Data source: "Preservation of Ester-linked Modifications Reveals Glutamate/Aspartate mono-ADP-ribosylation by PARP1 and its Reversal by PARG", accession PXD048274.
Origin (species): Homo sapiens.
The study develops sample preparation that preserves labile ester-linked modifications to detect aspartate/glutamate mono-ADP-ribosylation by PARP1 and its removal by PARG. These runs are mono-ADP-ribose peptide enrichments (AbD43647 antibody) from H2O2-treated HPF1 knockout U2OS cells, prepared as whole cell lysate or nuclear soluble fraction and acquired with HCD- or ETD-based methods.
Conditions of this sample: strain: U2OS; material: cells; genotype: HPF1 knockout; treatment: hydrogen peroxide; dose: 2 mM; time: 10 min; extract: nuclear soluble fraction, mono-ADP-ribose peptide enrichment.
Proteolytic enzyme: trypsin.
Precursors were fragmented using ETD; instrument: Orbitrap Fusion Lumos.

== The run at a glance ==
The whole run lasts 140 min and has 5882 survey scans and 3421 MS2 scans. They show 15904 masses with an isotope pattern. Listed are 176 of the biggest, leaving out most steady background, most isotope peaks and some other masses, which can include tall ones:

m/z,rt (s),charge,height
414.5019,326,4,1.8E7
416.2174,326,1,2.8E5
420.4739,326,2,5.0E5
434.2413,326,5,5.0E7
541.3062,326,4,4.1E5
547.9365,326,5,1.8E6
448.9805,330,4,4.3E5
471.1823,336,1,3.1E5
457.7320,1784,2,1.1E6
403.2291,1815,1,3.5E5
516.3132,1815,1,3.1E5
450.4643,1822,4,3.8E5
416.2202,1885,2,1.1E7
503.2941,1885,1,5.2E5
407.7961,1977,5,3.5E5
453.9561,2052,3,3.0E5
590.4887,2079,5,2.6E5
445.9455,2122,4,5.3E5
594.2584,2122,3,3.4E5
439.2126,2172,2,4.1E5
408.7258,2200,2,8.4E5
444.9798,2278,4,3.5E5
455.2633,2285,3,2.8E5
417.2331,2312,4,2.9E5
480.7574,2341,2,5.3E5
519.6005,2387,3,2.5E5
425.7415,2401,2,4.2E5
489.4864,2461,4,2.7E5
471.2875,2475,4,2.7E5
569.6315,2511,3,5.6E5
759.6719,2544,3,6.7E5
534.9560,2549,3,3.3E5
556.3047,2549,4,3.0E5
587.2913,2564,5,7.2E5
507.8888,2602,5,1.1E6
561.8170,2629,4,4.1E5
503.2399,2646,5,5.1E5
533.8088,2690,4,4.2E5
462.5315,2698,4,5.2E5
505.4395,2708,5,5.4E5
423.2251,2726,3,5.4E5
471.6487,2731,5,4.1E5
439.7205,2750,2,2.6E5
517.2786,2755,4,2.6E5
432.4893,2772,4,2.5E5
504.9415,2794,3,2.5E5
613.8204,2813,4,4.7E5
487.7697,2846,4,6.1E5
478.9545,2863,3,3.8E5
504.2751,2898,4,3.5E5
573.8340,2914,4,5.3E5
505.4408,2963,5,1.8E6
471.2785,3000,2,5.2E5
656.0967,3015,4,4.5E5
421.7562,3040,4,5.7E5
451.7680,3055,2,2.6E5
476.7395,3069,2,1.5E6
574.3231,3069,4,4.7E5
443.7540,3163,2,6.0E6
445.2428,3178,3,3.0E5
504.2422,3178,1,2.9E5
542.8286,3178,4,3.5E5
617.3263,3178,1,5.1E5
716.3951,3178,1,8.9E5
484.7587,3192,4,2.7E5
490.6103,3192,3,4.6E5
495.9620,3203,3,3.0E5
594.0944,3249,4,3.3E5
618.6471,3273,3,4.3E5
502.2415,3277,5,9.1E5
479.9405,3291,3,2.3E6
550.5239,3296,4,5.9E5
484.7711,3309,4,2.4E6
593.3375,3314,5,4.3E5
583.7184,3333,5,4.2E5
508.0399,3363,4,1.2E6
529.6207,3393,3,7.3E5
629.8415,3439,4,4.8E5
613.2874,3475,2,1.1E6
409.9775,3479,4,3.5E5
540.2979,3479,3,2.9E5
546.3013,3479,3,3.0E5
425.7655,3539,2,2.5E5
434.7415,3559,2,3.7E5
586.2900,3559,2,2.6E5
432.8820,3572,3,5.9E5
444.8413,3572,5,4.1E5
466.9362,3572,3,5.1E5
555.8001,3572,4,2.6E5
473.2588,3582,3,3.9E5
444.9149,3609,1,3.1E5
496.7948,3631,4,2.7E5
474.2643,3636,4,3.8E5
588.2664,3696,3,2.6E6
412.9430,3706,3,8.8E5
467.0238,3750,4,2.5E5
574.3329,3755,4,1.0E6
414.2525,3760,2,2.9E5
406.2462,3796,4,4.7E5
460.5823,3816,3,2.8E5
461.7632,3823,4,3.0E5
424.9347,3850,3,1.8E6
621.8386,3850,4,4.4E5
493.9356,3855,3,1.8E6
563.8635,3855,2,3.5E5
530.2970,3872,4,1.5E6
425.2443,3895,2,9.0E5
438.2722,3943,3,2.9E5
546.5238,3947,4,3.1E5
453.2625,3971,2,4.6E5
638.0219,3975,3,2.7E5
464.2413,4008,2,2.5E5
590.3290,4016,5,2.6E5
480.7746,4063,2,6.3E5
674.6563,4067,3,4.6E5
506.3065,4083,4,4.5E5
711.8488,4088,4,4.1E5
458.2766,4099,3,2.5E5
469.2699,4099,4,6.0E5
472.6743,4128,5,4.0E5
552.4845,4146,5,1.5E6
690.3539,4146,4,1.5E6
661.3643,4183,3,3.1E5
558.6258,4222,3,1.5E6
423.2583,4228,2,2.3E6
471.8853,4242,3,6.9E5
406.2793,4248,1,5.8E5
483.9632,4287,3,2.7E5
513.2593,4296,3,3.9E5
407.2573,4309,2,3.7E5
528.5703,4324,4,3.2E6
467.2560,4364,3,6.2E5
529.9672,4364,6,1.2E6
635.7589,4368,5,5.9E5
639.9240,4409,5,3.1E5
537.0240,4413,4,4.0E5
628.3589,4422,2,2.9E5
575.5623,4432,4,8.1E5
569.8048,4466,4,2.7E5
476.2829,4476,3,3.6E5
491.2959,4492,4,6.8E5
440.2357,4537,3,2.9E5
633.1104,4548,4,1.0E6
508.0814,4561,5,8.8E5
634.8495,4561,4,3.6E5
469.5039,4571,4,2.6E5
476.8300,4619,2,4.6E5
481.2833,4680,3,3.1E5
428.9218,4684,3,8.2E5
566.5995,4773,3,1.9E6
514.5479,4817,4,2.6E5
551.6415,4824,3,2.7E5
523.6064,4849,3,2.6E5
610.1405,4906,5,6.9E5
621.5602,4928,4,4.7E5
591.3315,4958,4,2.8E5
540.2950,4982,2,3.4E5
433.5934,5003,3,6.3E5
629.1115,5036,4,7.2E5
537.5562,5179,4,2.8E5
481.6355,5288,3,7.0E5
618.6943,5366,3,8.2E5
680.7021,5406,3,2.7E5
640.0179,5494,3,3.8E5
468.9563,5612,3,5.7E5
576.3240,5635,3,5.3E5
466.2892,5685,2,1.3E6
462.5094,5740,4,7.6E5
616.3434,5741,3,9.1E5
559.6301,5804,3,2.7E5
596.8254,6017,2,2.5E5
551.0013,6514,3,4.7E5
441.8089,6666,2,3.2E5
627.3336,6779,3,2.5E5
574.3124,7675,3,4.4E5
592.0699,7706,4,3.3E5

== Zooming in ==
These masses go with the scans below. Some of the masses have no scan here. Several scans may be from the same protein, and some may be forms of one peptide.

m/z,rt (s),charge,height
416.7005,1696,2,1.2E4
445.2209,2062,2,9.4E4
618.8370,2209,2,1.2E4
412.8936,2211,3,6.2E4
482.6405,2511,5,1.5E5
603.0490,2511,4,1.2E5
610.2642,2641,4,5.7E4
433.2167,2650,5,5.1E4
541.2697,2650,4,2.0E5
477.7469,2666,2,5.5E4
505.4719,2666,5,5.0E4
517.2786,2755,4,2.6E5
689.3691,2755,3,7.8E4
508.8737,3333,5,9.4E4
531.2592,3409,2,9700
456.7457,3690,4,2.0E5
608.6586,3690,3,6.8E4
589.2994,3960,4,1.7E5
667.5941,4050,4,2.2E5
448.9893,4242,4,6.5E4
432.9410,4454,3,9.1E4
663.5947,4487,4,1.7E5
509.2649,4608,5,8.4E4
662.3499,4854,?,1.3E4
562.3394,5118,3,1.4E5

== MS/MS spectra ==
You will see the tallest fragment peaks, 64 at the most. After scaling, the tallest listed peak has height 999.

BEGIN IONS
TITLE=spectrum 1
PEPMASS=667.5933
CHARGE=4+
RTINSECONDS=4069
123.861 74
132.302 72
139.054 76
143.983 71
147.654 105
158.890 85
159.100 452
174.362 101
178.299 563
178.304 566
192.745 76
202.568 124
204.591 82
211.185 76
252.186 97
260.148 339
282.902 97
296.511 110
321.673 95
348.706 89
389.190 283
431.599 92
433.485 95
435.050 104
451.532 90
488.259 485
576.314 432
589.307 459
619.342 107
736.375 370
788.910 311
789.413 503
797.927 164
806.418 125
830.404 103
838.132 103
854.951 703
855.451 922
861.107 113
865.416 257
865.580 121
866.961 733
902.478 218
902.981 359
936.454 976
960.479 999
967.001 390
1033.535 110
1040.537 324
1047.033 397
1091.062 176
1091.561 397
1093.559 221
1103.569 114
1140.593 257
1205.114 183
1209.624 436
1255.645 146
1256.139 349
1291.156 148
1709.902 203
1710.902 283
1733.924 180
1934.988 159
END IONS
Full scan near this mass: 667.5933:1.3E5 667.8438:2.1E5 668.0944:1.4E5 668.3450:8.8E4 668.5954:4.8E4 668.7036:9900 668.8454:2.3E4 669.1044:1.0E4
What it could be:
  AYGPGIEPTGNM[Oxidation]VKKRAEFTVETR | firm
Annotated peaks: 159.100 = z1; 260.148 = z2; 389.190 = z3; 488.259 = z4; 589.307 = z5; 736.375 = z6; 865.416 = z7; 936.454 = z8; 797.927 = z13^2+; 854.951 = z14^2+; 1047.033 = z18^2+; 1103.569 = z19^2+; 806.418 = z22^3+; 576.314 = c6; 960.479 = c10; 788.910 = c15^2+; 866.961 = c16^2+; 902.478 = c17^2+; 967.001 = c18^2+; 1040.537 = c19^2+; 1091.062 = c20^2+; 1140.593 = c21^2+; 1205.114 = c22^2+; 1255.645 = c23^2+; 1093.559 = z9+H; 1709.902 = z14+H; 789.413 = c15^2+ iso1; 855.451 = z14^2+ iso1; 902.981 = c17^2+ iso1; 1091.561 = c20^2+ iso1; 1256.139 = c23^2+ iso1; 1710.902 = z14+H iso1

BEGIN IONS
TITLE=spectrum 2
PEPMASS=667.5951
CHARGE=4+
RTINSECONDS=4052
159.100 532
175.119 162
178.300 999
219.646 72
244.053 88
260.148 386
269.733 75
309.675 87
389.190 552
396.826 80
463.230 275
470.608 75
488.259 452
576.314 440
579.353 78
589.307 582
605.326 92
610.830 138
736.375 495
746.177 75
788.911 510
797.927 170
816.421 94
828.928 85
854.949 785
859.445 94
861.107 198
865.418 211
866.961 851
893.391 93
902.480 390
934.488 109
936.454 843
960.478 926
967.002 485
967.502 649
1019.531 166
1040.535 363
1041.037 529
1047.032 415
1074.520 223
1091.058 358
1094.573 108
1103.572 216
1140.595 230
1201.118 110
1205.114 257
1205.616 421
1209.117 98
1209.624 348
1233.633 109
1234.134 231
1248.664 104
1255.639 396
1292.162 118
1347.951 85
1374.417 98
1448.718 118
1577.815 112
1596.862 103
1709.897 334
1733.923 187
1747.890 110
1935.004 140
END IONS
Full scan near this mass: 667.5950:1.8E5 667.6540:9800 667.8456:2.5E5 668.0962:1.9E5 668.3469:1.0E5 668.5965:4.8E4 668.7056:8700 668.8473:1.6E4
The same precursor as scan 1 and at about the same time. The peaks in common include that scan's z5, z6, z7, z8, z13^2+, z14^2+, z18^2+ and z19^2+.
What it could be:
  AYGPGIEPTGNM[Oxidation]VKKRAEFTVETR | firm
Annotated peaks: 175.119 = y1; 605.326 = y5; 159.100 = z1; 260.148 = z2; 389.190 = z3; 488.259 = z4; 589.307 = z5; 736.375 = z6; 865.418 = z7; 936.454 = z8; 610.830 = z10^2+; 797.927 = z13^2+; 854.949 = z14^2+; 1047.032 = z18^2+; 1103.572 = z19^2+; 1209.117 = z22^2+; 463.230 = c5; 576.314 = c6; 960.478 = c10; 1074.520 = c11; 1448.718 = c14; 788.911 = c15^2+; 866.961 = c16^2+; 902.480 = c17^2+; 967.002 = c18^2+; 1040.535 = c19^2+; 1091.058 = c20^2+; 1140.595 = c21^2+; 1205.114 = c22^2+; 1255.639 = c23^2+; 1709.897 = z14+H; 967.502 = c18^2+ iso1; 1041.037 = c19^2+ iso1; 1205.616 = c22^2+ iso1

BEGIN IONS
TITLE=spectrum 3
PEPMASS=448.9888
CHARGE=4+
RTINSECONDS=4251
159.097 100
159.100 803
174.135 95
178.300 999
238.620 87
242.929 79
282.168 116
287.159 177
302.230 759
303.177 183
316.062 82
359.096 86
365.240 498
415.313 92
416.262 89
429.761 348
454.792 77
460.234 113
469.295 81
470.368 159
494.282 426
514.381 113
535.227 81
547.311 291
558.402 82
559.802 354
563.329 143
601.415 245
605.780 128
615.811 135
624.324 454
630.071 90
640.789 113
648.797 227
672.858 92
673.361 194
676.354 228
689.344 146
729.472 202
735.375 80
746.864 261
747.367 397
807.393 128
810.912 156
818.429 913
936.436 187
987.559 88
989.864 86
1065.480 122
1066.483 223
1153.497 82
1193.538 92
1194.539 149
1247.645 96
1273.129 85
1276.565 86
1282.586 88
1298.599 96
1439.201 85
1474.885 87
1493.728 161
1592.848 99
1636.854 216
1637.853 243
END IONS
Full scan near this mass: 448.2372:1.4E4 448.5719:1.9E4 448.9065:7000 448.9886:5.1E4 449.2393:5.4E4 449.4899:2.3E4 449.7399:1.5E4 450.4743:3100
What it could be:
  RKLVSQEEMEFIQR | firm
Annotated peaks: 303.177 = y2; 416.262 = y3; 563.329 = y4; 159.100 = z1; 287.159 = z2; 547.311 = z4; 676.354 = z5; 807.393 = z6; 936.436 = z7; 1065.480 = z8; 1193.538 = z9; 640.789 = z10^2+; 746.864 = z12^2+; 810.912 = z13^2+; 174.135 = c1; 302.230 = c2; 415.313 = c3; 514.381 = c4; 601.415 = c5; 729.472 = c6; 365.240 = c6^2+; 429.761 = c7^2+; 987.559 = c8; 494.282 = c8^2+; 559.802 = c9^2+; 1247.645 = c10; 624.324 = c10^2+; 818.429 = c13^2+; 1066.483 = z8+H; 1194.539 = z9+H; 1493.728 = z12+H; 747.367 = z12^2+ iso1

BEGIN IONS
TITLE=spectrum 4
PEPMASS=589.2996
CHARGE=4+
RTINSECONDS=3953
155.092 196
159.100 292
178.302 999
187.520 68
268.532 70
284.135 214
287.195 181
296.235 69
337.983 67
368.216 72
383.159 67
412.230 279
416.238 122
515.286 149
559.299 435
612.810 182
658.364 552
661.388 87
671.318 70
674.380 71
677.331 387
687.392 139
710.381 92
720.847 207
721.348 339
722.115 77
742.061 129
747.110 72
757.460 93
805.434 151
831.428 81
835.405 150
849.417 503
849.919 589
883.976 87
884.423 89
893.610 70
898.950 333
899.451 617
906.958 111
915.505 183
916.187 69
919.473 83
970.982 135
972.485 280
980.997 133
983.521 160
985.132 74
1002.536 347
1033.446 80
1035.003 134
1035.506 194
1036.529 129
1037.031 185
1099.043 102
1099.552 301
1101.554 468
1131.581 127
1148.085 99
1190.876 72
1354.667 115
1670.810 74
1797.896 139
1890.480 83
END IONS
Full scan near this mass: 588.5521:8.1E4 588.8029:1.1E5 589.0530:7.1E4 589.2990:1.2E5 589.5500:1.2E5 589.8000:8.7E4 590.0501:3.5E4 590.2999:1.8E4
What it could be:
  HEKFKVESEQQYFEIEKR | firm
Annotated peaks: 674.380 = y5; 159.100 = z1; 287.195 = z2; 416.238 = z3; 658.364 = z5; 805.434 = z6; 612.810 = z9^2+; 677.331 = z10^2+; 720.847 = z11^2+; 898.950 = z14^2+; 972.485 = z15^2+; 1036.529 = z16^2+; 155.092 = c1; 284.135 = c2; 412.230 = c3; 559.299 = c4; 687.392 = c5; 915.505 = c7; 1002.536 = c8; 1131.581 = c9; 849.417 = c13^2+; 1035.003 = c16^2+; 1099.043 = c17^2+; 1354.667 = z10+H; 1797.896 = z14+H; 721.348 = z11^2+ iso1; 849.919 = c13^2+ iso1; 899.451 = z14^2+ iso1; 1035.506 = c16^2+ iso1; 1037.031 = z16^2+ iso1

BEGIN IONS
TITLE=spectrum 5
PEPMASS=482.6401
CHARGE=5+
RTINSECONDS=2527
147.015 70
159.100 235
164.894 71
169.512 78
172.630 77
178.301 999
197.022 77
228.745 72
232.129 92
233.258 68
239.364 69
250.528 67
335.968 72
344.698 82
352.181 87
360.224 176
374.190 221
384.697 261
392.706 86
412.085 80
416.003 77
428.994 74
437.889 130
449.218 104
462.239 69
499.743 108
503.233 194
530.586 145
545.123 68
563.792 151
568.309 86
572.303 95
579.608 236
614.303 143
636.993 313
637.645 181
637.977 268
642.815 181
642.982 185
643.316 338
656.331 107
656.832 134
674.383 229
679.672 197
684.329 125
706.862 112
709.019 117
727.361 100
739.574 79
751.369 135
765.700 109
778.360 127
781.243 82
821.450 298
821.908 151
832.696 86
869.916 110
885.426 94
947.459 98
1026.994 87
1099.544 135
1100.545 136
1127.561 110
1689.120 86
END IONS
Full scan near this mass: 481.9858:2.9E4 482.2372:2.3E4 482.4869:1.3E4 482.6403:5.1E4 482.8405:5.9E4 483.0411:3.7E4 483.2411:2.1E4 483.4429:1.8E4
What it could be:
  VDKSAVGFDYQGKTEKHESQR | firm
Annotated peaks: 159.100 = z1; 374.190 = z3; 503.233 = z4; 384.697 = z6^2+; 449.218 = z7^2+; 499.743 = z8^2+; 563.792 = z9^2+; 656.331 = z11^2+; 437.889 = z11^3+; 530.586 = z13^3+; 579.608 = z14^3+; 684.329 = z18^3+; 232.129 = c2; 360.224 = c3; 674.383 = c7; 821.450 = c8; 1099.544 = c10; 614.303 = c11^2+; 642.815 = c12^2+; 706.862 = c13^2+; 821.908 = c15^2+; 679.672 = c18^3+; 751.369 = c20^3+; 656.832 = z11^2+ iso1; 1100.545 = c10 iso1

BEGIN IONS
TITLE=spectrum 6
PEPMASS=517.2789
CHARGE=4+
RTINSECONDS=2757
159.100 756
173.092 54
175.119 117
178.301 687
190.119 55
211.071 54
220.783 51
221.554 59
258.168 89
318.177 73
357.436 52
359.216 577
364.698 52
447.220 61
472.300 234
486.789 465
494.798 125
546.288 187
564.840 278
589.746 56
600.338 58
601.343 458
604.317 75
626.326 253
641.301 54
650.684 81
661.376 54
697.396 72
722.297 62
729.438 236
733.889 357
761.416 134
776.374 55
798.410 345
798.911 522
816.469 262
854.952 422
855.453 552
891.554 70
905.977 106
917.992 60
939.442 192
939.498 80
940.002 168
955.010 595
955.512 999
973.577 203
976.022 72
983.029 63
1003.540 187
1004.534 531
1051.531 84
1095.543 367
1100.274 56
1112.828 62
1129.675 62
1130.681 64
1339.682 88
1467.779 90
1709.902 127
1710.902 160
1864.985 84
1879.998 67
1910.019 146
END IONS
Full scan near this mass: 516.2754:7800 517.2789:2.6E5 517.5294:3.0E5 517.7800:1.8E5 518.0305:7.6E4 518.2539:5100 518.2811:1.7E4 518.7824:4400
What it could be:
  TAQEVETYRRSKEITVR | firm
Annotated peaks: 175.119 = y1; 159.100 = z1; 258.168 = z2; 359.216 = z3; 472.300 = z4; 601.343 = z5; 729.438 = z6; 816.469 = z7; 486.789 = z8^2+; 564.840 = z9^2+; 761.416 = z12^2+; 939.498 = z15^2+; 190.119 = c2; 318.177 = c3; 447.220 = c4; 546.288 = c5; 776.374 = c7; 939.442 = c8; 1095.543 = c9; 626.326 = c10^2+; 733.889 = c12^2+; 798.410 = c13^2+; 854.952 = c14^2+; 955.010 = c16^2+; 973.577 = z8+H; 1129.675 = z9+H; 798.911 = c13^2+ iso1; 855.453 = c14^2+ iso1; 940.002 = z15^2+ iso1; 955.512 = c16^2+ iso1; 1130.681 = z9+H iso1

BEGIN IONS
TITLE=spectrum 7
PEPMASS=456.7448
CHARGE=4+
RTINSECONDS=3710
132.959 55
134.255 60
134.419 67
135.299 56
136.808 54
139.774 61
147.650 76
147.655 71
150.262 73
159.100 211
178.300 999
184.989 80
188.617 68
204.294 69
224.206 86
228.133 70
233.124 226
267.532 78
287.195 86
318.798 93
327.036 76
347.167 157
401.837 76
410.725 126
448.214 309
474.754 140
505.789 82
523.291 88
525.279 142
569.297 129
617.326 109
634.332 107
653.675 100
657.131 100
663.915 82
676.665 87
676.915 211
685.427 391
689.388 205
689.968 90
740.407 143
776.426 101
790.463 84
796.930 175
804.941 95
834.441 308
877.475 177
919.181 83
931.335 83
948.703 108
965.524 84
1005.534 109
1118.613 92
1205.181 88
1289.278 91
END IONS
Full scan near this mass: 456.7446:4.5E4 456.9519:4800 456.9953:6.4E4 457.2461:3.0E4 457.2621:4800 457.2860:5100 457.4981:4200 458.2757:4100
What it could be:
  SQNTKISTQLDFASKR | firm
Annotated peaks: 159.100 = z1; 287.195 = z2; 410.725 = z7^2+; 474.754 = z8^2+; 525.279 = z9^2+; 796.930 = z14^2+; 233.124 = c2; 347.167 = c3; 448.214 = c4; 689.388 = c6; 776.426 = c7; 877.475 = c8; 1005.534 = c9; 1118.613 = c10; 617.326 = c11^2+

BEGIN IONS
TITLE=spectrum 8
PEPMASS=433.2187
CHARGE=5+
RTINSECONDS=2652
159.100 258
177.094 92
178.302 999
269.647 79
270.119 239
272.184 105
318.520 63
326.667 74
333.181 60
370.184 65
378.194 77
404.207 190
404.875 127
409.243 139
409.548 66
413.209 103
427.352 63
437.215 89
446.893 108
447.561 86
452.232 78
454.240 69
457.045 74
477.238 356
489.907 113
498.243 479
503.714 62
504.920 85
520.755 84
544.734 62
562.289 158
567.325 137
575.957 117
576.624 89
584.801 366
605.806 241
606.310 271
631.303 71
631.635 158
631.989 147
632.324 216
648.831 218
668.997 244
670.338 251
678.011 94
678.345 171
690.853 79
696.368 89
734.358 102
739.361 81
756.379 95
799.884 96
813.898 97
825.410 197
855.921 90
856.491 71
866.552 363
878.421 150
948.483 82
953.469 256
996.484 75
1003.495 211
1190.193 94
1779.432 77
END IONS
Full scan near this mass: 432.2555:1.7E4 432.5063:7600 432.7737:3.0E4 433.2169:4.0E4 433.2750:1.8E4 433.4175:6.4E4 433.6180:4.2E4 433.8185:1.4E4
What it could be:
  DHALLEEQSKQQSNEHLR | firm
Annotated peaks: 159.100 = z1; 272.184 = z2; 409.243 = z3; 269.647 = z4^2+; 326.667 = z5^2+; 739.361 = z6; 370.184 = z6^2+; 498.243 = z8^2+; 562.289 = z9^2+; 605.806 = z10^2+; 404.207 = z10^3+; 446.893 = z11^3+; 734.358 = z12^2+; 489.907 = z12^3+; 631.989 = z16^3+; 270.119 = c2; 454.240 = c4; 567.325 = c5; 696.368 = c6; 825.410 = c7; 413.209 = c7^2+; 953.469 = c8; 477.238 = c8^2+; 520.755 = c9^2+; 584.801 = c10^2+; 648.831 = c11^2+; 756.379 = c13^2+; 631.303 = c16^3+; 668.997 = c17^3+; 996.484 = z8+H; 606.310 = z10^2+ iso1; 631.635 = c16^3+ iso1; 632.324 = z16^3+ iso1

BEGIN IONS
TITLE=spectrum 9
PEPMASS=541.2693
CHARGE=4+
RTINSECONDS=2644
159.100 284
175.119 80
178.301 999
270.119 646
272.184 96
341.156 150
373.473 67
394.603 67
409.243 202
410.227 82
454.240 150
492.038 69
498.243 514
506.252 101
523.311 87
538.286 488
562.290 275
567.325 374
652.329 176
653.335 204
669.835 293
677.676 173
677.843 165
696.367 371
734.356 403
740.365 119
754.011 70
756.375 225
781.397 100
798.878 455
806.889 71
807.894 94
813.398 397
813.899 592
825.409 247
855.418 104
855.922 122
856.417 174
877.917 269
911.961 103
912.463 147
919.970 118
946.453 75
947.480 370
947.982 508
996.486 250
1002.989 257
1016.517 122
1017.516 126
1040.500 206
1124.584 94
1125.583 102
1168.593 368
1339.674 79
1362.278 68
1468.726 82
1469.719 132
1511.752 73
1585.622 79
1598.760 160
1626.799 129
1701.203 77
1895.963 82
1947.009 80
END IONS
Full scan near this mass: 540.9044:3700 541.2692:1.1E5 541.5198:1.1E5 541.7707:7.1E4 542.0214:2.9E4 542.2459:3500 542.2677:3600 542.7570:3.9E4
Same neutral mass as scan 8, at another charge and at about the same time. The peaks in common include that scan's c7, c13^2+, z1, z2, z3, z8^2+, z9^2+ and z12^2+.
What it could be:
  DHALLEEQSKQQSNEHLR | firm
Annotated peaks: 175.119 = y1; 159.100 = z1; 272.184 = z2; 409.243 = z3; 538.286 = z4; 652.329 = z5; 498.243 = z8^2+; 562.290 = z9^2+; 669.835 = z11^2+; 734.356 = z12^2+; 798.878 = z13^2+; 855.418 = z14^2+; 911.961 = z15^2+; 947.480 = z16^2+; 677.676 = z17^3+; 270.119 = c2; 341.156 = c3; 454.240 = c4; 567.325 = c5; 696.367 = c6; 825.409 = c7; 1040.500 = c9; 1168.593 = c10; 1511.752 = c13; 756.375 = c13^2+; 813.398 = c14^2+; 877.917 = c15^2+; 946.453 = c16^2+; 1002.989 = c17^2+; 653.335 = z5+H; 740.365 = z6+H; 996.486 = z8+H; 1124.584 = z9+H; 1339.674 = z11+H; 813.899 = c14^2+ iso1; 855.922 = z14^2+ iso1; 856.417 = z14^2+ iso2; 912.463 = z15^2+ iso1; 947.982 = z16^2+ iso1; 1125.583 = z9+H iso1

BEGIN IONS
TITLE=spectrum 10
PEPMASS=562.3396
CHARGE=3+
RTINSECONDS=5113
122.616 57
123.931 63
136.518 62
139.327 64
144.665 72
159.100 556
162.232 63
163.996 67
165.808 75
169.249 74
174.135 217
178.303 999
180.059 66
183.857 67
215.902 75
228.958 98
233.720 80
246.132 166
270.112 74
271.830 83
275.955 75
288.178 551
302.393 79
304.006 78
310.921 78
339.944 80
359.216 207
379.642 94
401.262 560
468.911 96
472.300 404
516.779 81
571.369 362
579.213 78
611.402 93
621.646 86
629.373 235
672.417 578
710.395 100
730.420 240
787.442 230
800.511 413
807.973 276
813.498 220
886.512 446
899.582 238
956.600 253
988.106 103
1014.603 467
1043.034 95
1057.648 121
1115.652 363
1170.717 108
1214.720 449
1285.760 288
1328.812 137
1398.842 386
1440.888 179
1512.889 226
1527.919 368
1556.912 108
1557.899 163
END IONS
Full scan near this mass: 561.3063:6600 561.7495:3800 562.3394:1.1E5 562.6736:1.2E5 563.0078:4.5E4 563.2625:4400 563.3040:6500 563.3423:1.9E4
What it could be:
  RNLDITGVKTVLISR | firm
Annotated peaks: 159.100 = z1; 246.132 = z2; 359.216 = z3; 472.300 = z4; 571.369 = z5; 672.417 = z6; 800.511 = z7; 899.582 = z8; 956.600 = z9; 1057.648 = z10; 1285.760 = z12; 1398.842 = z13; 1512.889 = z14; 174.135 = c1; 288.178 = c2; 401.262 = c3; 629.373 = c5; 730.420 = c6; 787.442 = c7; 886.512 = c8; 1014.603 = c9; 1115.652 = c10; 1214.720 = c11; 1440.888 = c13; 1527.919 = c14

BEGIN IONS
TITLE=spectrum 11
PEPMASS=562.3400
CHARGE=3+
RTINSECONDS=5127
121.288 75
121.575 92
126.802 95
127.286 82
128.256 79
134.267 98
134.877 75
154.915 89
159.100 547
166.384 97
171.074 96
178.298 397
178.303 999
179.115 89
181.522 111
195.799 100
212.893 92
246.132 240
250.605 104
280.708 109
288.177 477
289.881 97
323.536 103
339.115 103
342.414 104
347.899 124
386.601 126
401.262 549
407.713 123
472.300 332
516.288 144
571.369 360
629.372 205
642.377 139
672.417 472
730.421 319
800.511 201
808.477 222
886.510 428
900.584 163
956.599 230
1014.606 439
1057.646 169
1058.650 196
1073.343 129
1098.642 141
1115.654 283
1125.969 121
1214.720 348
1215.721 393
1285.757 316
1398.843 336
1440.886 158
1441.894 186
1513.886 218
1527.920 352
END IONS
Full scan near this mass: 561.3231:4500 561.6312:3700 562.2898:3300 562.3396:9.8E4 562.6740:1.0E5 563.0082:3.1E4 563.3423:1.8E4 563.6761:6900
Same precursor as scan 10 and at about the same time. Recurring here: scan 10's z4, z5, z6, z7, z9, z10, z12 and z13.
What it could be:
  RNLDITGVKTVLISR | firm
Annotated peaks: 159.100 = z1; 246.132 = z2; 472.300 = z4; 571.369 = z5; 672.417 = z6; 800.511 = z7; 956.599 = z9; 1057.646 = z10; 1285.757 = z12; 1398.843 = z13; 288.177 = c2; 401.262 = c3; 516.288 = c4; 629.372 = c5; 730.421 = c6; 886.510 = c8; 1014.606 = c9; 1115.654 = c10; 1214.720 = c11; 1440.886 = c13; 1527.920 = c14; 900.584 = z8+H; 1058.650 = z10+H; 1513.886 = z14+H; 1215.721 = c11 iso1; 1441.894 = c13 iso1

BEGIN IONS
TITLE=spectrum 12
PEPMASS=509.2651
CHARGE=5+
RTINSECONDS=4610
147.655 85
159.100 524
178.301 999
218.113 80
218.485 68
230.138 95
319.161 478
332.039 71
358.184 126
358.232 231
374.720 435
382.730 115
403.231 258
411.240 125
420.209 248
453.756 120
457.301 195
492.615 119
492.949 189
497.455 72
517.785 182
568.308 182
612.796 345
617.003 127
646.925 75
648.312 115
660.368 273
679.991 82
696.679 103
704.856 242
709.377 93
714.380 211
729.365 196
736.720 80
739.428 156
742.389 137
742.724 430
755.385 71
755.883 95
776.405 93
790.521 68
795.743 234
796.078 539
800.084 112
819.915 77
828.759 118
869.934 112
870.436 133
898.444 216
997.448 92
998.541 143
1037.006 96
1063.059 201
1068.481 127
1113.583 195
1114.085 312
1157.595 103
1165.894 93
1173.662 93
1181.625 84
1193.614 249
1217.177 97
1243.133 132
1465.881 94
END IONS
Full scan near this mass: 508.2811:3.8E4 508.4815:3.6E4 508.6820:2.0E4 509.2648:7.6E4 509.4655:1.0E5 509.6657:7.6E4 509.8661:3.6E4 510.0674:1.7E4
What it could be:
  EATTEFSVDARALTQTGGPHVKAR | firm
Annotated peaks: 159.100 = z1; 230.138 = z2; 358.232 = z3; 457.301 = z4; 374.720 = z7^2+; 403.231 = z8^2+; 453.756 = z9^2+; 517.785 = z10^2+; 568.308 = z11^2+; 660.368 = z13^2+; 492.615 = z14^3+; 742.389 = z21^3+; 218.113 = c2; 319.161 = c3; 420.209 = c4; 997.448 = c9; 1068.481 = c10; 612.796 = c11^2+; 648.312 = c12^2+; 704.856 = c13^2+; 755.385 = c14^2+; 869.934 = c16^2+; 898.444 = c17^2+; 729.365 = c21^3+; 1157.595 = c22^2+; 795.743 = c23^3+; 492.949 = z14^3+ iso1; 755.883 = c14^2+ iso1; 796.078 = c23^3+ iso1; 870.436 = c16^2+ iso1

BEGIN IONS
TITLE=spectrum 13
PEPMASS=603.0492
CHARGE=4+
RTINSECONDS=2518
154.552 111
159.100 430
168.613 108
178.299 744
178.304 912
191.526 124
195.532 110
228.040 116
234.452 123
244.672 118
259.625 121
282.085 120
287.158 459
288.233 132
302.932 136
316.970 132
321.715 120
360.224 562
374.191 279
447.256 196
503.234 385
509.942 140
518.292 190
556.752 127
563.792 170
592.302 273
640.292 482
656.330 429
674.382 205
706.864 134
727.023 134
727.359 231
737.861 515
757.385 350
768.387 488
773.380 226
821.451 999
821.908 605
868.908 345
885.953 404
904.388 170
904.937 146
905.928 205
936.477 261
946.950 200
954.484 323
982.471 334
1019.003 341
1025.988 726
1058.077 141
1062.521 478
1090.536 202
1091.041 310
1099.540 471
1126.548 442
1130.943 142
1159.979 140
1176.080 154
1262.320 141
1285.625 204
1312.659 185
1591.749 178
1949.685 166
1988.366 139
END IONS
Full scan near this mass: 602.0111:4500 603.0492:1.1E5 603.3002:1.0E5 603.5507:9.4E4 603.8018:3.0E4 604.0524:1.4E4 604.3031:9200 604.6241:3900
Same neutral mass as scan 5, in a different charge state and at about the same time. Shared peaks include that scan's c10, c13^2+, c15^2+, z1, z3, z4, z9^2+ and z11^2+.
What it could be:
  VDKSAVGFDYQGKTEKHESQR | firm
Annotated peaks: 159.100 = z1; 287.158 = z2; 374.191 = z3; 503.234 = z4; 640.292 = z5; 768.387 = z6; 563.792 = z9^2+; 592.302 = z10^2+; 656.330 = z11^2+; 737.861 = z12^2+; 868.908 = z14^2+; 946.950 = z16^2+; 982.471 = z17^2+; 1025.988 = z18^2+; 727.023 = z19^3+; 360.224 = c3; 447.256 = c4; 518.292 = c5; 674.382 = c7; 821.451 = c8; 936.477 = c9; 1099.540 = c10; 706.864 = c13^2+; 757.385 = c14^2+; 821.908 = c15^2+; 885.953 = c16^2+; 954.484 = c17^2+; 1019.003 = c18^2+; 1062.521 = c19^2+; 1126.548 = c20^2+; 1312.659 = z11+H; 727.359 = z19^3+ iso1

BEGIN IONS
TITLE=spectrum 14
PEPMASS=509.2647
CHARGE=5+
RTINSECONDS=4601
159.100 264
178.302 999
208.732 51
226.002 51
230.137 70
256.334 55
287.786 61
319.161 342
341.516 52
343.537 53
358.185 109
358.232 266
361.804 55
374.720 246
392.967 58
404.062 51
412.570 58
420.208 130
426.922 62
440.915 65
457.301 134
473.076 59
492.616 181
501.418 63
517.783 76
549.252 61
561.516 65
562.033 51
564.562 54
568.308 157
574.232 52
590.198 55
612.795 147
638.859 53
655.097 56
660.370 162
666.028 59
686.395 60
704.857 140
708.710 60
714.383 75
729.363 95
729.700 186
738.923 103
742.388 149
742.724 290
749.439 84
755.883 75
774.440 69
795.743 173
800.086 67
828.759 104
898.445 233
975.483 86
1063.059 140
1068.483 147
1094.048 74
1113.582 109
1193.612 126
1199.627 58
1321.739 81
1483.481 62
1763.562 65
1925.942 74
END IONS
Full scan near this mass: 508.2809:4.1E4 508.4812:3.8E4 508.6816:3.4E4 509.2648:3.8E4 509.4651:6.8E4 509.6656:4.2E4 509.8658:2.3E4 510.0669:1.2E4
Same precursor as scan 12 and at about the same time. Shared peaks include that scan's z3, z4, z7^2+, z10^2+, z11^2+, z13^2+, z14^3+ and z21^3+.
What it could be:
  EATTEFSVDARALTQTGGPHVKAR | firm
Annotated peaks: 159.100 = z1; 230.137 = z2; 358.232 = z3; 457.301 = z4; 374.720 = z7^2+; 517.783 = z10^2+; 568.308 = z11^2+; 660.370 = z13^2+; 492.616 = z14^3+; 708.710 = z20^3+; 742.388 = z21^3+; 319.161 = c3; 420.208 = c4; 549.252 = c5; 1068.483 = c10; 612.795 = c11^2+; 704.857 = c13^2+; 898.445 = c17^2+; 975.483 = c19^2+; 729.363 = c21^3+; 795.743 = c23^3+; 749.439 = z7+H; 729.700 = c21^3+ iso1; 742.724 = z21^3+ iso1

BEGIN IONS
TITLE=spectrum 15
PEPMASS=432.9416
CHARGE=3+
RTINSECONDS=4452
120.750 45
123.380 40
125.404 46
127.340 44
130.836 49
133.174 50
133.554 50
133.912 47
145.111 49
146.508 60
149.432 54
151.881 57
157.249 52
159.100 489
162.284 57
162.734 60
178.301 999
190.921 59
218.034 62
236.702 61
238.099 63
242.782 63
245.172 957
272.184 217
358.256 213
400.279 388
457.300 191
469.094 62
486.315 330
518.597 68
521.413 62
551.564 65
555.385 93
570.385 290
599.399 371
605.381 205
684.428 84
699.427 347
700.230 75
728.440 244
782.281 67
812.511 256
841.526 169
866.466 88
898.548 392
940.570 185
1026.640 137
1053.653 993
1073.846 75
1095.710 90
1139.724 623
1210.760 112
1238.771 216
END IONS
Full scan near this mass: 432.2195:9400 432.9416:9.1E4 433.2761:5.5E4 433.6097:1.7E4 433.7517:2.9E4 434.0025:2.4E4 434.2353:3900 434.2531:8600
What it could be:
  ARLQIEIGKLR | firm
Annotated peaks: 159.100 = z1; 272.184 = z2; 400.279 = z3; 457.300 = z4; 570.385 = z5; 699.427 = z6; 812.511 = z7; 940.570 = z8; 1053.653 = z9; 605.381 = z10^2+; 245.172 = c2; 358.256 = c3; 486.315 = c4; 599.399 = c5; 728.440 = c6; 841.526 = c7; 898.548 = c8; 1026.640 = c9; 1139.724 = c10; 1210.760 = z10+H

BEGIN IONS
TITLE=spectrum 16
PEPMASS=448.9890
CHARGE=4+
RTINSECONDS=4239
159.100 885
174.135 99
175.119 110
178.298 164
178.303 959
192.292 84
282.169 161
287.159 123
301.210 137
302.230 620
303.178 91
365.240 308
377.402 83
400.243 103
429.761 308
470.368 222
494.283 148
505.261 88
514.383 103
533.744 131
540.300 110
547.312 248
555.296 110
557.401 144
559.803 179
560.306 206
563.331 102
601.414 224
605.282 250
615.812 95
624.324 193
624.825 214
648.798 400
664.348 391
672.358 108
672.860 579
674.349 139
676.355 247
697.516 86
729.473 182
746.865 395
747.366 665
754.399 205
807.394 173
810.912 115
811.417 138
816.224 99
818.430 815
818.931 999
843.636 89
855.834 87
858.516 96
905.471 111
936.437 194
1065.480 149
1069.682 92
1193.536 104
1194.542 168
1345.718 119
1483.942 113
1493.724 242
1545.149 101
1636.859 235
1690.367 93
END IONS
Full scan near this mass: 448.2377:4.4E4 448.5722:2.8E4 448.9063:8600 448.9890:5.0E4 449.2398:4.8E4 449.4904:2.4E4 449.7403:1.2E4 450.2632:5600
The same precursor as scan 3 and at about the same time. The peaks in common include that scan's z4, z5, z6, z7, z8, z9, z12^2+ and z13^2+.
What it could be:
  RKLVSQEEMEFIQR | firm
Annotated peaks: 175.119 = y1; 303.178 = y2; 563.331 = y4; 159.100 = z1; 287.159 = z2; 400.243 = z3; 547.312 = z4; 676.355 = z5; 807.394 = z6; 936.437 = z7; 1065.480 = z8; 1193.536 = z9; 746.865 = z12^2+; 810.912 = z13^2+; 174.135 = c1; 302.230 = c2; 514.383 = c4; 601.414 = c5; 301.210 = c5^2+; 729.473 = c6; 365.240 = c6^2+; 858.516 = c7; 429.761 = c7^2+; 494.283 = c8^2+; 559.803 = c9^2+; 624.324 = c10^2+; 754.399 = c12^2+; 818.430 = c13^2+; 1194.542 = z9+H; 1493.724 = z12+H; 560.306 = c9^2+ iso1; 624.825 = c10^2+ iso1; 747.366 = z12^2+ iso1; 811.417 = z13^2+ iso1; 818.931 = c13^2+ iso1

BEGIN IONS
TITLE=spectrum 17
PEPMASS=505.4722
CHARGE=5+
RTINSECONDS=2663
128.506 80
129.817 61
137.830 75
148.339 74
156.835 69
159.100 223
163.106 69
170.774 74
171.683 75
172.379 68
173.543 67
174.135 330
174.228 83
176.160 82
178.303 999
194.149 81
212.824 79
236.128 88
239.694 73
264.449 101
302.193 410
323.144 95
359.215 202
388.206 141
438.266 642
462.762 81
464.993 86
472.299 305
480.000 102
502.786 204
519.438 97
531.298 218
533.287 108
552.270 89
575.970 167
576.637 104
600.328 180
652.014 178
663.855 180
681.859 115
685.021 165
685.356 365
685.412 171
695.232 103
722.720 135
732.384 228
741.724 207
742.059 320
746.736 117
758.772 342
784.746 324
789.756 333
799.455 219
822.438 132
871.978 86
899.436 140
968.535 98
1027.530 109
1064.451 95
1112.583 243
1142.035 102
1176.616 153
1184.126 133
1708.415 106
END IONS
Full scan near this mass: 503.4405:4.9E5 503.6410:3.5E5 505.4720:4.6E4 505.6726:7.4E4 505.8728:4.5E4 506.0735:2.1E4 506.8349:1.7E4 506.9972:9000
What it could be:
  RQGIKKM[Oxidation]EGHYVHAGNIIATQR | firm
Annotated peaks: 159.100 = z1; 388.206 = z3; 685.412 = z6; 799.455 = z7; 663.855 = z12^2+; 732.384 = z13^2+; 685.021 = z18^3+; 722.720 = z19^3+; 741.724 = z20^3+; 174.135 = c1; 302.193 = c2; 359.215 = c3; 472.299 = c4; 438.266 = c7^2+; 502.786 = c8^2+; 531.298 = c9^2+; 533.287 = c13^3+; 575.970 = c15^3+; 746.736 = c20^3+; 685.356 = z18^3+ iso1; 742.059 = z20^3+ iso1

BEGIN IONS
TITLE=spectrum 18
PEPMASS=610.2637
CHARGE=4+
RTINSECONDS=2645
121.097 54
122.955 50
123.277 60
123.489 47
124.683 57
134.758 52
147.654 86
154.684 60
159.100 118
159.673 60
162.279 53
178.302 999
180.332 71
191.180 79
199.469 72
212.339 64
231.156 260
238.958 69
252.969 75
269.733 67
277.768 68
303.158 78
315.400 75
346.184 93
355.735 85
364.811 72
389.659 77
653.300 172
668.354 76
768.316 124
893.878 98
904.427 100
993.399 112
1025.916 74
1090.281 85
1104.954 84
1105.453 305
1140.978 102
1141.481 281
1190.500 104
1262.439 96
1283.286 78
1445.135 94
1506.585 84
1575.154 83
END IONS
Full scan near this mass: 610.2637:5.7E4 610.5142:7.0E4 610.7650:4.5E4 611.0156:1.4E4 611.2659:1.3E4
What it could be: unassigned

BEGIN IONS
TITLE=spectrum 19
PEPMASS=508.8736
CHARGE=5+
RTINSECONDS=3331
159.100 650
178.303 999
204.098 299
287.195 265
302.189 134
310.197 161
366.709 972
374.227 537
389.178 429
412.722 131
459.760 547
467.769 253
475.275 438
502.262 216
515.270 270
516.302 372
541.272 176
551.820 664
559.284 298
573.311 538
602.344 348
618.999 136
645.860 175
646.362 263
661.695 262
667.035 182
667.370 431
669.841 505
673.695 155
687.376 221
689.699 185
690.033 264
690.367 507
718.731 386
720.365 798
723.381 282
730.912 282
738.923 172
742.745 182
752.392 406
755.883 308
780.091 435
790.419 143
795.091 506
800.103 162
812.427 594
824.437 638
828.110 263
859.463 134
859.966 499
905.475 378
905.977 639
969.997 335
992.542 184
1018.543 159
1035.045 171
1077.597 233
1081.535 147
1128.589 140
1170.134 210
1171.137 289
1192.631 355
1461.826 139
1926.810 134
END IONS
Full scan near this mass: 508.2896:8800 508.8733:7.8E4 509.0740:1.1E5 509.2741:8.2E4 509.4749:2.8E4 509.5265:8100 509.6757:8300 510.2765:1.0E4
What it could be:
  EGQGLGKHEQGLSTALSVEKTSKR | firm
Annotated peaks: 159.100 = z1; 287.195 = z2; 374.227 = z3; 475.275 = z4; 302.189 = z5^2+; 366.709 = z6^2+; 459.760 = z8^2+; 516.302 = z9^2+; 551.820 = z10^2+; 602.344 = z11^2+; 645.860 = z12^2+; 730.912 = z14^2+; 859.463 = z16^2+; 573.311 = z16^3+; 618.999 = z17^3+; 661.695 = z18^3+; 780.091 = z22^3+; 204.098 = c2; 389.178 = c4; 502.262 = c5; 559.284 = c6; 687.376 = c7; 824.437 = c8; 412.722 = c8^2+; 1081.535 = c10; 541.272 = c10^2+; 669.841 = c13^2+; 720.365 = c14^2+; 755.883 = c15^2+; 812.427 = c16^2+; 905.475 = c18^2+; 969.997 = c19^2+; 689.699 = c20^3+; 723.381 = c21^3+; 752.392 = c22^3+; 795.091 = c23^3+; 1461.826 = z14+H; 646.362 = z12^2+ iso1; 690.033 = c20^3+ iso1; 690.367 = c20^3+ iso2; 905.977 = c18^2+ iso1

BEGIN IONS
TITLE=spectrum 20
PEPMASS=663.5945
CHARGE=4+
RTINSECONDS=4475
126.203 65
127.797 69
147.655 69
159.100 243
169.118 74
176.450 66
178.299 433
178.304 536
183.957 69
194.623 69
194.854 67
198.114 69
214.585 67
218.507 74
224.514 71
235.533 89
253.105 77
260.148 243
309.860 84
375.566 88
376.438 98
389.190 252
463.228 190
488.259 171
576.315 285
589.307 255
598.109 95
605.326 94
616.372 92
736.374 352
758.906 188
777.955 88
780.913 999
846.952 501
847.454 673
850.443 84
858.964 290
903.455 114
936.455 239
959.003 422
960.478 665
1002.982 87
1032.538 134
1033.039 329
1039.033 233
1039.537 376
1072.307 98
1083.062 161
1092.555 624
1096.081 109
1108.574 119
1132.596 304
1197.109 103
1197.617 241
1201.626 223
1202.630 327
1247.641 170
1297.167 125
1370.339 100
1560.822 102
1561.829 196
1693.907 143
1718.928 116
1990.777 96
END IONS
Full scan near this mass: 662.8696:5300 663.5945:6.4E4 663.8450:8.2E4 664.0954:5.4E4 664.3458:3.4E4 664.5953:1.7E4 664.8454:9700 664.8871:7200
Relative to scan 1, this peptide measures about 16.00 Da lighter. The peaks in common include that scan's c10, z1, z2, z3, z4, z5, z6 and z8. Moved by the same mass, divided by the ion's charge: that scan's c15^2+ to 780.913, c16^2+ to 858.964, c18^2+ to 959.003, c19^2+ to 1032.538, c20^2+ to 1083.062.
What it could be:
  AYGPGIEPTGNMVKKRAEFTVETR | firm
Annotated peaks: 605.326 = y5; 1108.574 = y9; 159.100 = z1; 260.148 = z2; 389.190 = z3; 488.259 = z4; 589.307 = z5; 736.374 = z6; 936.455 = z8; 1092.555 = z9; 846.952 = z14^2+; 1039.033 = z18^2+; 463.228 = c5; 576.315 = c6; 903.455 = c9; 960.478 = c10; 1560.822 = c15; 780.913 = c15^2+; 858.964 = c16^2+; 959.003 = c18^2+; 1032.538 = c19^2+; 1083.062 = c20^2+; 1132.596 = c21^2+; 1197.109 = c22^2+; 1247.641 = c23^2+; 1693.907 = z14+H; 847.454 = z14^2+ iso1; 1039.537 = z18^2+ iso1; 1197.617 = c22^2+ iso1

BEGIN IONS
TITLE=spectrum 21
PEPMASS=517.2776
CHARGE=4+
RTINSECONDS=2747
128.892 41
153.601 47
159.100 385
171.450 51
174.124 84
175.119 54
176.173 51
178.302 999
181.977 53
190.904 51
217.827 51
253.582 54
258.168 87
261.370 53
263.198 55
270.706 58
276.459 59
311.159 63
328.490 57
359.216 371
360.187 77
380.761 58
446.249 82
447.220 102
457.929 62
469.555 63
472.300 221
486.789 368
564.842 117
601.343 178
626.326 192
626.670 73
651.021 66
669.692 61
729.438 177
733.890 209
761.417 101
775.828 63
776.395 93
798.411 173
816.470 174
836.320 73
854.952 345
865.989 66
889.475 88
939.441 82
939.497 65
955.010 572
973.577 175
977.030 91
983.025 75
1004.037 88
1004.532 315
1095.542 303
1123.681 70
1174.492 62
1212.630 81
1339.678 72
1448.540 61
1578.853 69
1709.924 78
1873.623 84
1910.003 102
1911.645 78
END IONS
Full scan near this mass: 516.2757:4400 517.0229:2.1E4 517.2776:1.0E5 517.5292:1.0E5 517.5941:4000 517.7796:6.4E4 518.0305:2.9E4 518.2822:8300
Same precursor as scan 6 and at about the same time. Recurring here: that scan's z4, z5, z6, z7, z8^2+, z9^2+, z12^2+ and z15^2+.
What it could be:
  TAQEVETYRRSKEITVR | firm
Annotated peaks: 175.119 = y1; 159.100 = z1; 258.168 = z2; 359.216 = z3; 472.300 = z4; 601.343 = z5; 729.438 = z6; 816.470 = z7; 486.789 = z8^2+; 564.842 = z9^2+; 761.417 = z12^2+; 939.497 = z15^2+; 626.670 = z15^3+; 447.220 = c4; 939.441 = c8; 1095.542 = c9; 626.326 = c10^2+; 733.890 = c12^2+; 798.411 = c13^2+; 854.952 = c14^2+; 955.010 = c16^2+; 973.577 = z8+H

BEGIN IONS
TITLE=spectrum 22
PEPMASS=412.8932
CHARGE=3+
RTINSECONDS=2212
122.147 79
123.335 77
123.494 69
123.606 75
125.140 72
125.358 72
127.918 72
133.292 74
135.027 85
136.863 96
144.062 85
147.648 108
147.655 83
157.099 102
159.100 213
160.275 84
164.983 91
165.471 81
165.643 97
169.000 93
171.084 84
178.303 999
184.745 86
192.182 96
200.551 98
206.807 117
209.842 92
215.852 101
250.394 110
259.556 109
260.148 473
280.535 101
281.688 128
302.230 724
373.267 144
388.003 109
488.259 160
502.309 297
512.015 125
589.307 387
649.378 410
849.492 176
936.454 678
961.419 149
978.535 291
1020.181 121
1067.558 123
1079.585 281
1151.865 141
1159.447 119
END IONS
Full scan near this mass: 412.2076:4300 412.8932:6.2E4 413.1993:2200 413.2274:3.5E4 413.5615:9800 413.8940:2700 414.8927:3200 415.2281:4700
Against scan 20, this peptide measures about 1414.69 Da lighter. The peaks in common include that scan's z1, z2, z4, z5 and z8.
What it could be:
  KRAEFTVETR | firm
Annotated peaks: 159.100 = z1; 260.148 = z2; 488.259 = z4; 589.307 = z5; 936.454 = z8; 302.230 = c2; 373.267 = c3; 502.309 = c4; 649.378 = c5; 849.492 = c7; 978.535 = c8; 1079.585 = c9

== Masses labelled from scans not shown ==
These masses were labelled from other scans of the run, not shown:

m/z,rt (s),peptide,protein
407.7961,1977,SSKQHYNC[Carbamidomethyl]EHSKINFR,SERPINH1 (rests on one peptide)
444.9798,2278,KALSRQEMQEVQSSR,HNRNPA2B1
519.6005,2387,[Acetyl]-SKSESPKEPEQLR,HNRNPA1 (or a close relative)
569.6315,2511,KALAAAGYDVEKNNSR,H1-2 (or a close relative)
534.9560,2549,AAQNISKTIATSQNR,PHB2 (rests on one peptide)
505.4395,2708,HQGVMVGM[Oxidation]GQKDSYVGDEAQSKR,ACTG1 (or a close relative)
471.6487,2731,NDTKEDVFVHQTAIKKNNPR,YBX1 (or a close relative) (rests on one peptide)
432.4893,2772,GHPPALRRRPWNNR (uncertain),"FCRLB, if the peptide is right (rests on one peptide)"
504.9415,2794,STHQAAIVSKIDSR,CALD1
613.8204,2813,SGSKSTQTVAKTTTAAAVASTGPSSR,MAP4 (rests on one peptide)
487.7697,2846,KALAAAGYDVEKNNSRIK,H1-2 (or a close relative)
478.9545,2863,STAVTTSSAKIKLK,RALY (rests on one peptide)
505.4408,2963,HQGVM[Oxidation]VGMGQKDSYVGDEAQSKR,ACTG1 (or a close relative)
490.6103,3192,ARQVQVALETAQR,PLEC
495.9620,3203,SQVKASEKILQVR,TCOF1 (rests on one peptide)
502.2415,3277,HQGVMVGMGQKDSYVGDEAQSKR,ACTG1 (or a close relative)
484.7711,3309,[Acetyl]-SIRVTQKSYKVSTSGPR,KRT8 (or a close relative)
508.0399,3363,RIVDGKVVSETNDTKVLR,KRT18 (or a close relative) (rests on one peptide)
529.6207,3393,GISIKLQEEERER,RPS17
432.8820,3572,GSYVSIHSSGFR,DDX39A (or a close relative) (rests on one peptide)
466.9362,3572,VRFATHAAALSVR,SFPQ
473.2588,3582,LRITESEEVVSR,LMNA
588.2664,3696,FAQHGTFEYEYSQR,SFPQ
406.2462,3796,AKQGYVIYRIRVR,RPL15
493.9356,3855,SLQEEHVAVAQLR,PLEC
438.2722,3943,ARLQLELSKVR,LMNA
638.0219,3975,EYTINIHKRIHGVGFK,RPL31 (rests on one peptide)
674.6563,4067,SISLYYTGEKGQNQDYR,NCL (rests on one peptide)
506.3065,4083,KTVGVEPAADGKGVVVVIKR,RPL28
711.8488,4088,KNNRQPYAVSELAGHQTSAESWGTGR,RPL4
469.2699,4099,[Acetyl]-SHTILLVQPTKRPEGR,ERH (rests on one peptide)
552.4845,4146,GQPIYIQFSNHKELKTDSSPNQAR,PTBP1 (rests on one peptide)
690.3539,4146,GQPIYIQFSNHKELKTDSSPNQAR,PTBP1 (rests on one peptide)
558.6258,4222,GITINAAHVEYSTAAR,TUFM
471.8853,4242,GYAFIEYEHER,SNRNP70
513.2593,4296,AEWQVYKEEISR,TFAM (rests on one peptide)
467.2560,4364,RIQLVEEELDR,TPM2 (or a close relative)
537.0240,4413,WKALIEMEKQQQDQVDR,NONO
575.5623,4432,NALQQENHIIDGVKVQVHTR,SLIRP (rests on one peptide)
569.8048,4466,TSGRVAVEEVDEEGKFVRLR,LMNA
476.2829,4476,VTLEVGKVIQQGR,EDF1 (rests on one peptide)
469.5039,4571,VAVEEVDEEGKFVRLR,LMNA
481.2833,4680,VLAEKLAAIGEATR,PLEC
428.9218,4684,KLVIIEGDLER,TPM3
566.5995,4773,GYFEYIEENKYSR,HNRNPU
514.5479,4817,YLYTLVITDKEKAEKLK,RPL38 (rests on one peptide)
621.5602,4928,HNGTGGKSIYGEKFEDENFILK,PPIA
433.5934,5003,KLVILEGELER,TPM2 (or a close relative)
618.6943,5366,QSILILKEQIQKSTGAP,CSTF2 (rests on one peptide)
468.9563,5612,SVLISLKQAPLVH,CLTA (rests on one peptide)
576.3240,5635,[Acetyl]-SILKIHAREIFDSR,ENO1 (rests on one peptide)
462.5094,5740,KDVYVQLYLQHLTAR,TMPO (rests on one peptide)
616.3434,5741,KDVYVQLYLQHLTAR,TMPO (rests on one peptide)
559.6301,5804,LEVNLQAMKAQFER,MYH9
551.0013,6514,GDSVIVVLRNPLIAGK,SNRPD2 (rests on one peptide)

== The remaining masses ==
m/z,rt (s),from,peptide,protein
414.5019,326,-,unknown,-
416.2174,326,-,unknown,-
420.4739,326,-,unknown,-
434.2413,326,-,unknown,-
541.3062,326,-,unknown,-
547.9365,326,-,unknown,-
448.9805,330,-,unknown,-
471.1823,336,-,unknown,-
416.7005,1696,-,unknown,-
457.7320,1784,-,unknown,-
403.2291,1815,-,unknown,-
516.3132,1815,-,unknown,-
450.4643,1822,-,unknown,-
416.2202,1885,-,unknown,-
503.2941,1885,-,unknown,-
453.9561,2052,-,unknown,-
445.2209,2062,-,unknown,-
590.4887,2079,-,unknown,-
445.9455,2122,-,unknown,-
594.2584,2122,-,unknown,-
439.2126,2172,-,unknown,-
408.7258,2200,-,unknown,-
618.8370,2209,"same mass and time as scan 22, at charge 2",KRAEFTVETR,FLNA
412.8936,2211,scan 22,KRAEFTVETR,FLNA
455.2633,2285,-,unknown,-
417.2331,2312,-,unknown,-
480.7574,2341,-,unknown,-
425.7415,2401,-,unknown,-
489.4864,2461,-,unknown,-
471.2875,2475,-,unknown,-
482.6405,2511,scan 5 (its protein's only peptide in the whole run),VDKSAVGFDYQGKTEKHESQR,CTTN (rests on one peptide)
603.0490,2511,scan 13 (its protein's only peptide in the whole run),VDKSAVGFDYQGKTEKHESQR,CTTN (rests on one peptide)
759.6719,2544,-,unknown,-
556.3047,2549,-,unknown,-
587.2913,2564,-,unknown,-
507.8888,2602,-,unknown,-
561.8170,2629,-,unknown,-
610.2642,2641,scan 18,unknown,-
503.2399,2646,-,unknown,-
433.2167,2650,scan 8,DHALLEEQSKQQSNEHLR,ACTN4
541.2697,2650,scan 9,DHALLEEQSKQQSNEHLR,ACTN4
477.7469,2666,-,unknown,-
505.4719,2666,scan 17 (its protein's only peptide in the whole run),RQGIKKM[Oxidation]EGHYVHAGNIIATQR,MRPL27 (rests on one peptide)
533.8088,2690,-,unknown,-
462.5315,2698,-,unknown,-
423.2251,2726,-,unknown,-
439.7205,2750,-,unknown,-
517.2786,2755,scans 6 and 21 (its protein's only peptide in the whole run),TAQEVETYRRSKEITVR,DDX5 (rests on one peptide)
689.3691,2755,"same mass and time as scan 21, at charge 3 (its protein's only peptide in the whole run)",TAQEVETYRRSKEITVR,DDX5 (rests on one peptide)
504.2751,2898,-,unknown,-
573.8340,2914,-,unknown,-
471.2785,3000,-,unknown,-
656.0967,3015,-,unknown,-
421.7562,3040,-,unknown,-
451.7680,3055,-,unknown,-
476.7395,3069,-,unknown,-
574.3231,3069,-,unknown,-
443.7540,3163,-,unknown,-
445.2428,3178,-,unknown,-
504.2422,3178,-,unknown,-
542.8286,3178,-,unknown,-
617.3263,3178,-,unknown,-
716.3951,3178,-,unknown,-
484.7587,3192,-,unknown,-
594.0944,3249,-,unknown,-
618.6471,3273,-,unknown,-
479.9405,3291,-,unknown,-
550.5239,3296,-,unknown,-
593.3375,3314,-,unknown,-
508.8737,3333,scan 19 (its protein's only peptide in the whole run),EGQGLGKHEQGLSTALSVEKTSKR,RBM17 (rests on one peptide)
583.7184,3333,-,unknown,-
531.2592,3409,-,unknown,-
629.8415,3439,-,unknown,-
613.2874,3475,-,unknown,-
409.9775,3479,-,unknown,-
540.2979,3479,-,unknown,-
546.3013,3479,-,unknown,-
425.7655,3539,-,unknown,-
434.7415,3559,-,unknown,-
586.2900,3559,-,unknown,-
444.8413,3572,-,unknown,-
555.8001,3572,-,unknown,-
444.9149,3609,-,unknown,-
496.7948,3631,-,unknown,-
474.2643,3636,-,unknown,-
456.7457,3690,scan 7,SQNTKISTQLDFASKR,TPR
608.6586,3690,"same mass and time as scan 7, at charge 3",SQNTKISTQLDFASKR,TPR
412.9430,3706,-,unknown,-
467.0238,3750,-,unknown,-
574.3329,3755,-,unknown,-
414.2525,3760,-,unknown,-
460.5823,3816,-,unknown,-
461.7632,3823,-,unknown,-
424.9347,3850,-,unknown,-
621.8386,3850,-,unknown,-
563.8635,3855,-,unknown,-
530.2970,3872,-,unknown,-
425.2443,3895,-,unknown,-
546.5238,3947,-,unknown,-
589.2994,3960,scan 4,HEKFKVESEQQYFEIEKR,TPR
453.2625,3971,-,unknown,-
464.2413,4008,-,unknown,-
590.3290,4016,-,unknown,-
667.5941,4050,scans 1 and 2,AYGPGIEPTGNM[Oxidation]VKKRAEFTVETR,FLNA
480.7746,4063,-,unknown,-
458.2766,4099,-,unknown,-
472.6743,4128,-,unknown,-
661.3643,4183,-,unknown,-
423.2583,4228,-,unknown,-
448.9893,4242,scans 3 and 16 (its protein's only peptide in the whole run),RKLVSQEEMEFIQR,KGD4 (rests on one peptide)
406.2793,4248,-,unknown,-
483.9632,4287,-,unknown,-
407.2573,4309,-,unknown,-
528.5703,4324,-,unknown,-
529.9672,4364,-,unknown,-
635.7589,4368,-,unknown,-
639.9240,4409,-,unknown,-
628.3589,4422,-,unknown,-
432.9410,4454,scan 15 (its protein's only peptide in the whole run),ARLQIEIGKLR,LMNB2 (rests on one peptide)
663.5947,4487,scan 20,AYGPGIEPTGNMVKKRAEFTVETR,FLNA
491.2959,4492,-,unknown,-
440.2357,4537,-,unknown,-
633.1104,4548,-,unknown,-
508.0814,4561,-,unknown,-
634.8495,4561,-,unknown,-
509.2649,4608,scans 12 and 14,EATTEFSVDARALTQTGGPHVKAR,FLNA
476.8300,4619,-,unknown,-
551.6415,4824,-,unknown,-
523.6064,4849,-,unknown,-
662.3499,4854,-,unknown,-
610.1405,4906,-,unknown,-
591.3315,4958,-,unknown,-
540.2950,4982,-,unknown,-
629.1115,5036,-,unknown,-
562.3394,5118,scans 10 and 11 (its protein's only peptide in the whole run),RNLDITGVKTVLISR,SLTM (rests on one peptide)
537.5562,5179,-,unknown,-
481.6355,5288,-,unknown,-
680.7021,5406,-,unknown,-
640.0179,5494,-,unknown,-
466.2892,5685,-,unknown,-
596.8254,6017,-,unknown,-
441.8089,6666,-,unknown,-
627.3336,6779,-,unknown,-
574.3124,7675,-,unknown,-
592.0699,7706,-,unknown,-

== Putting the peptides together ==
- Scans 1, 2, 12, 14, 20 and 22: 3 peptides of Filamin-A (FLNA, P21333). These scans cover residues 286-309 and 1273-1296 of its 2647 residues.
- Scans 4 and 7: 2 peptides of Nucleoprotein TPR (TPR, P12270). These scans cover residues 43-60 and 709-724 of its 2363 residues.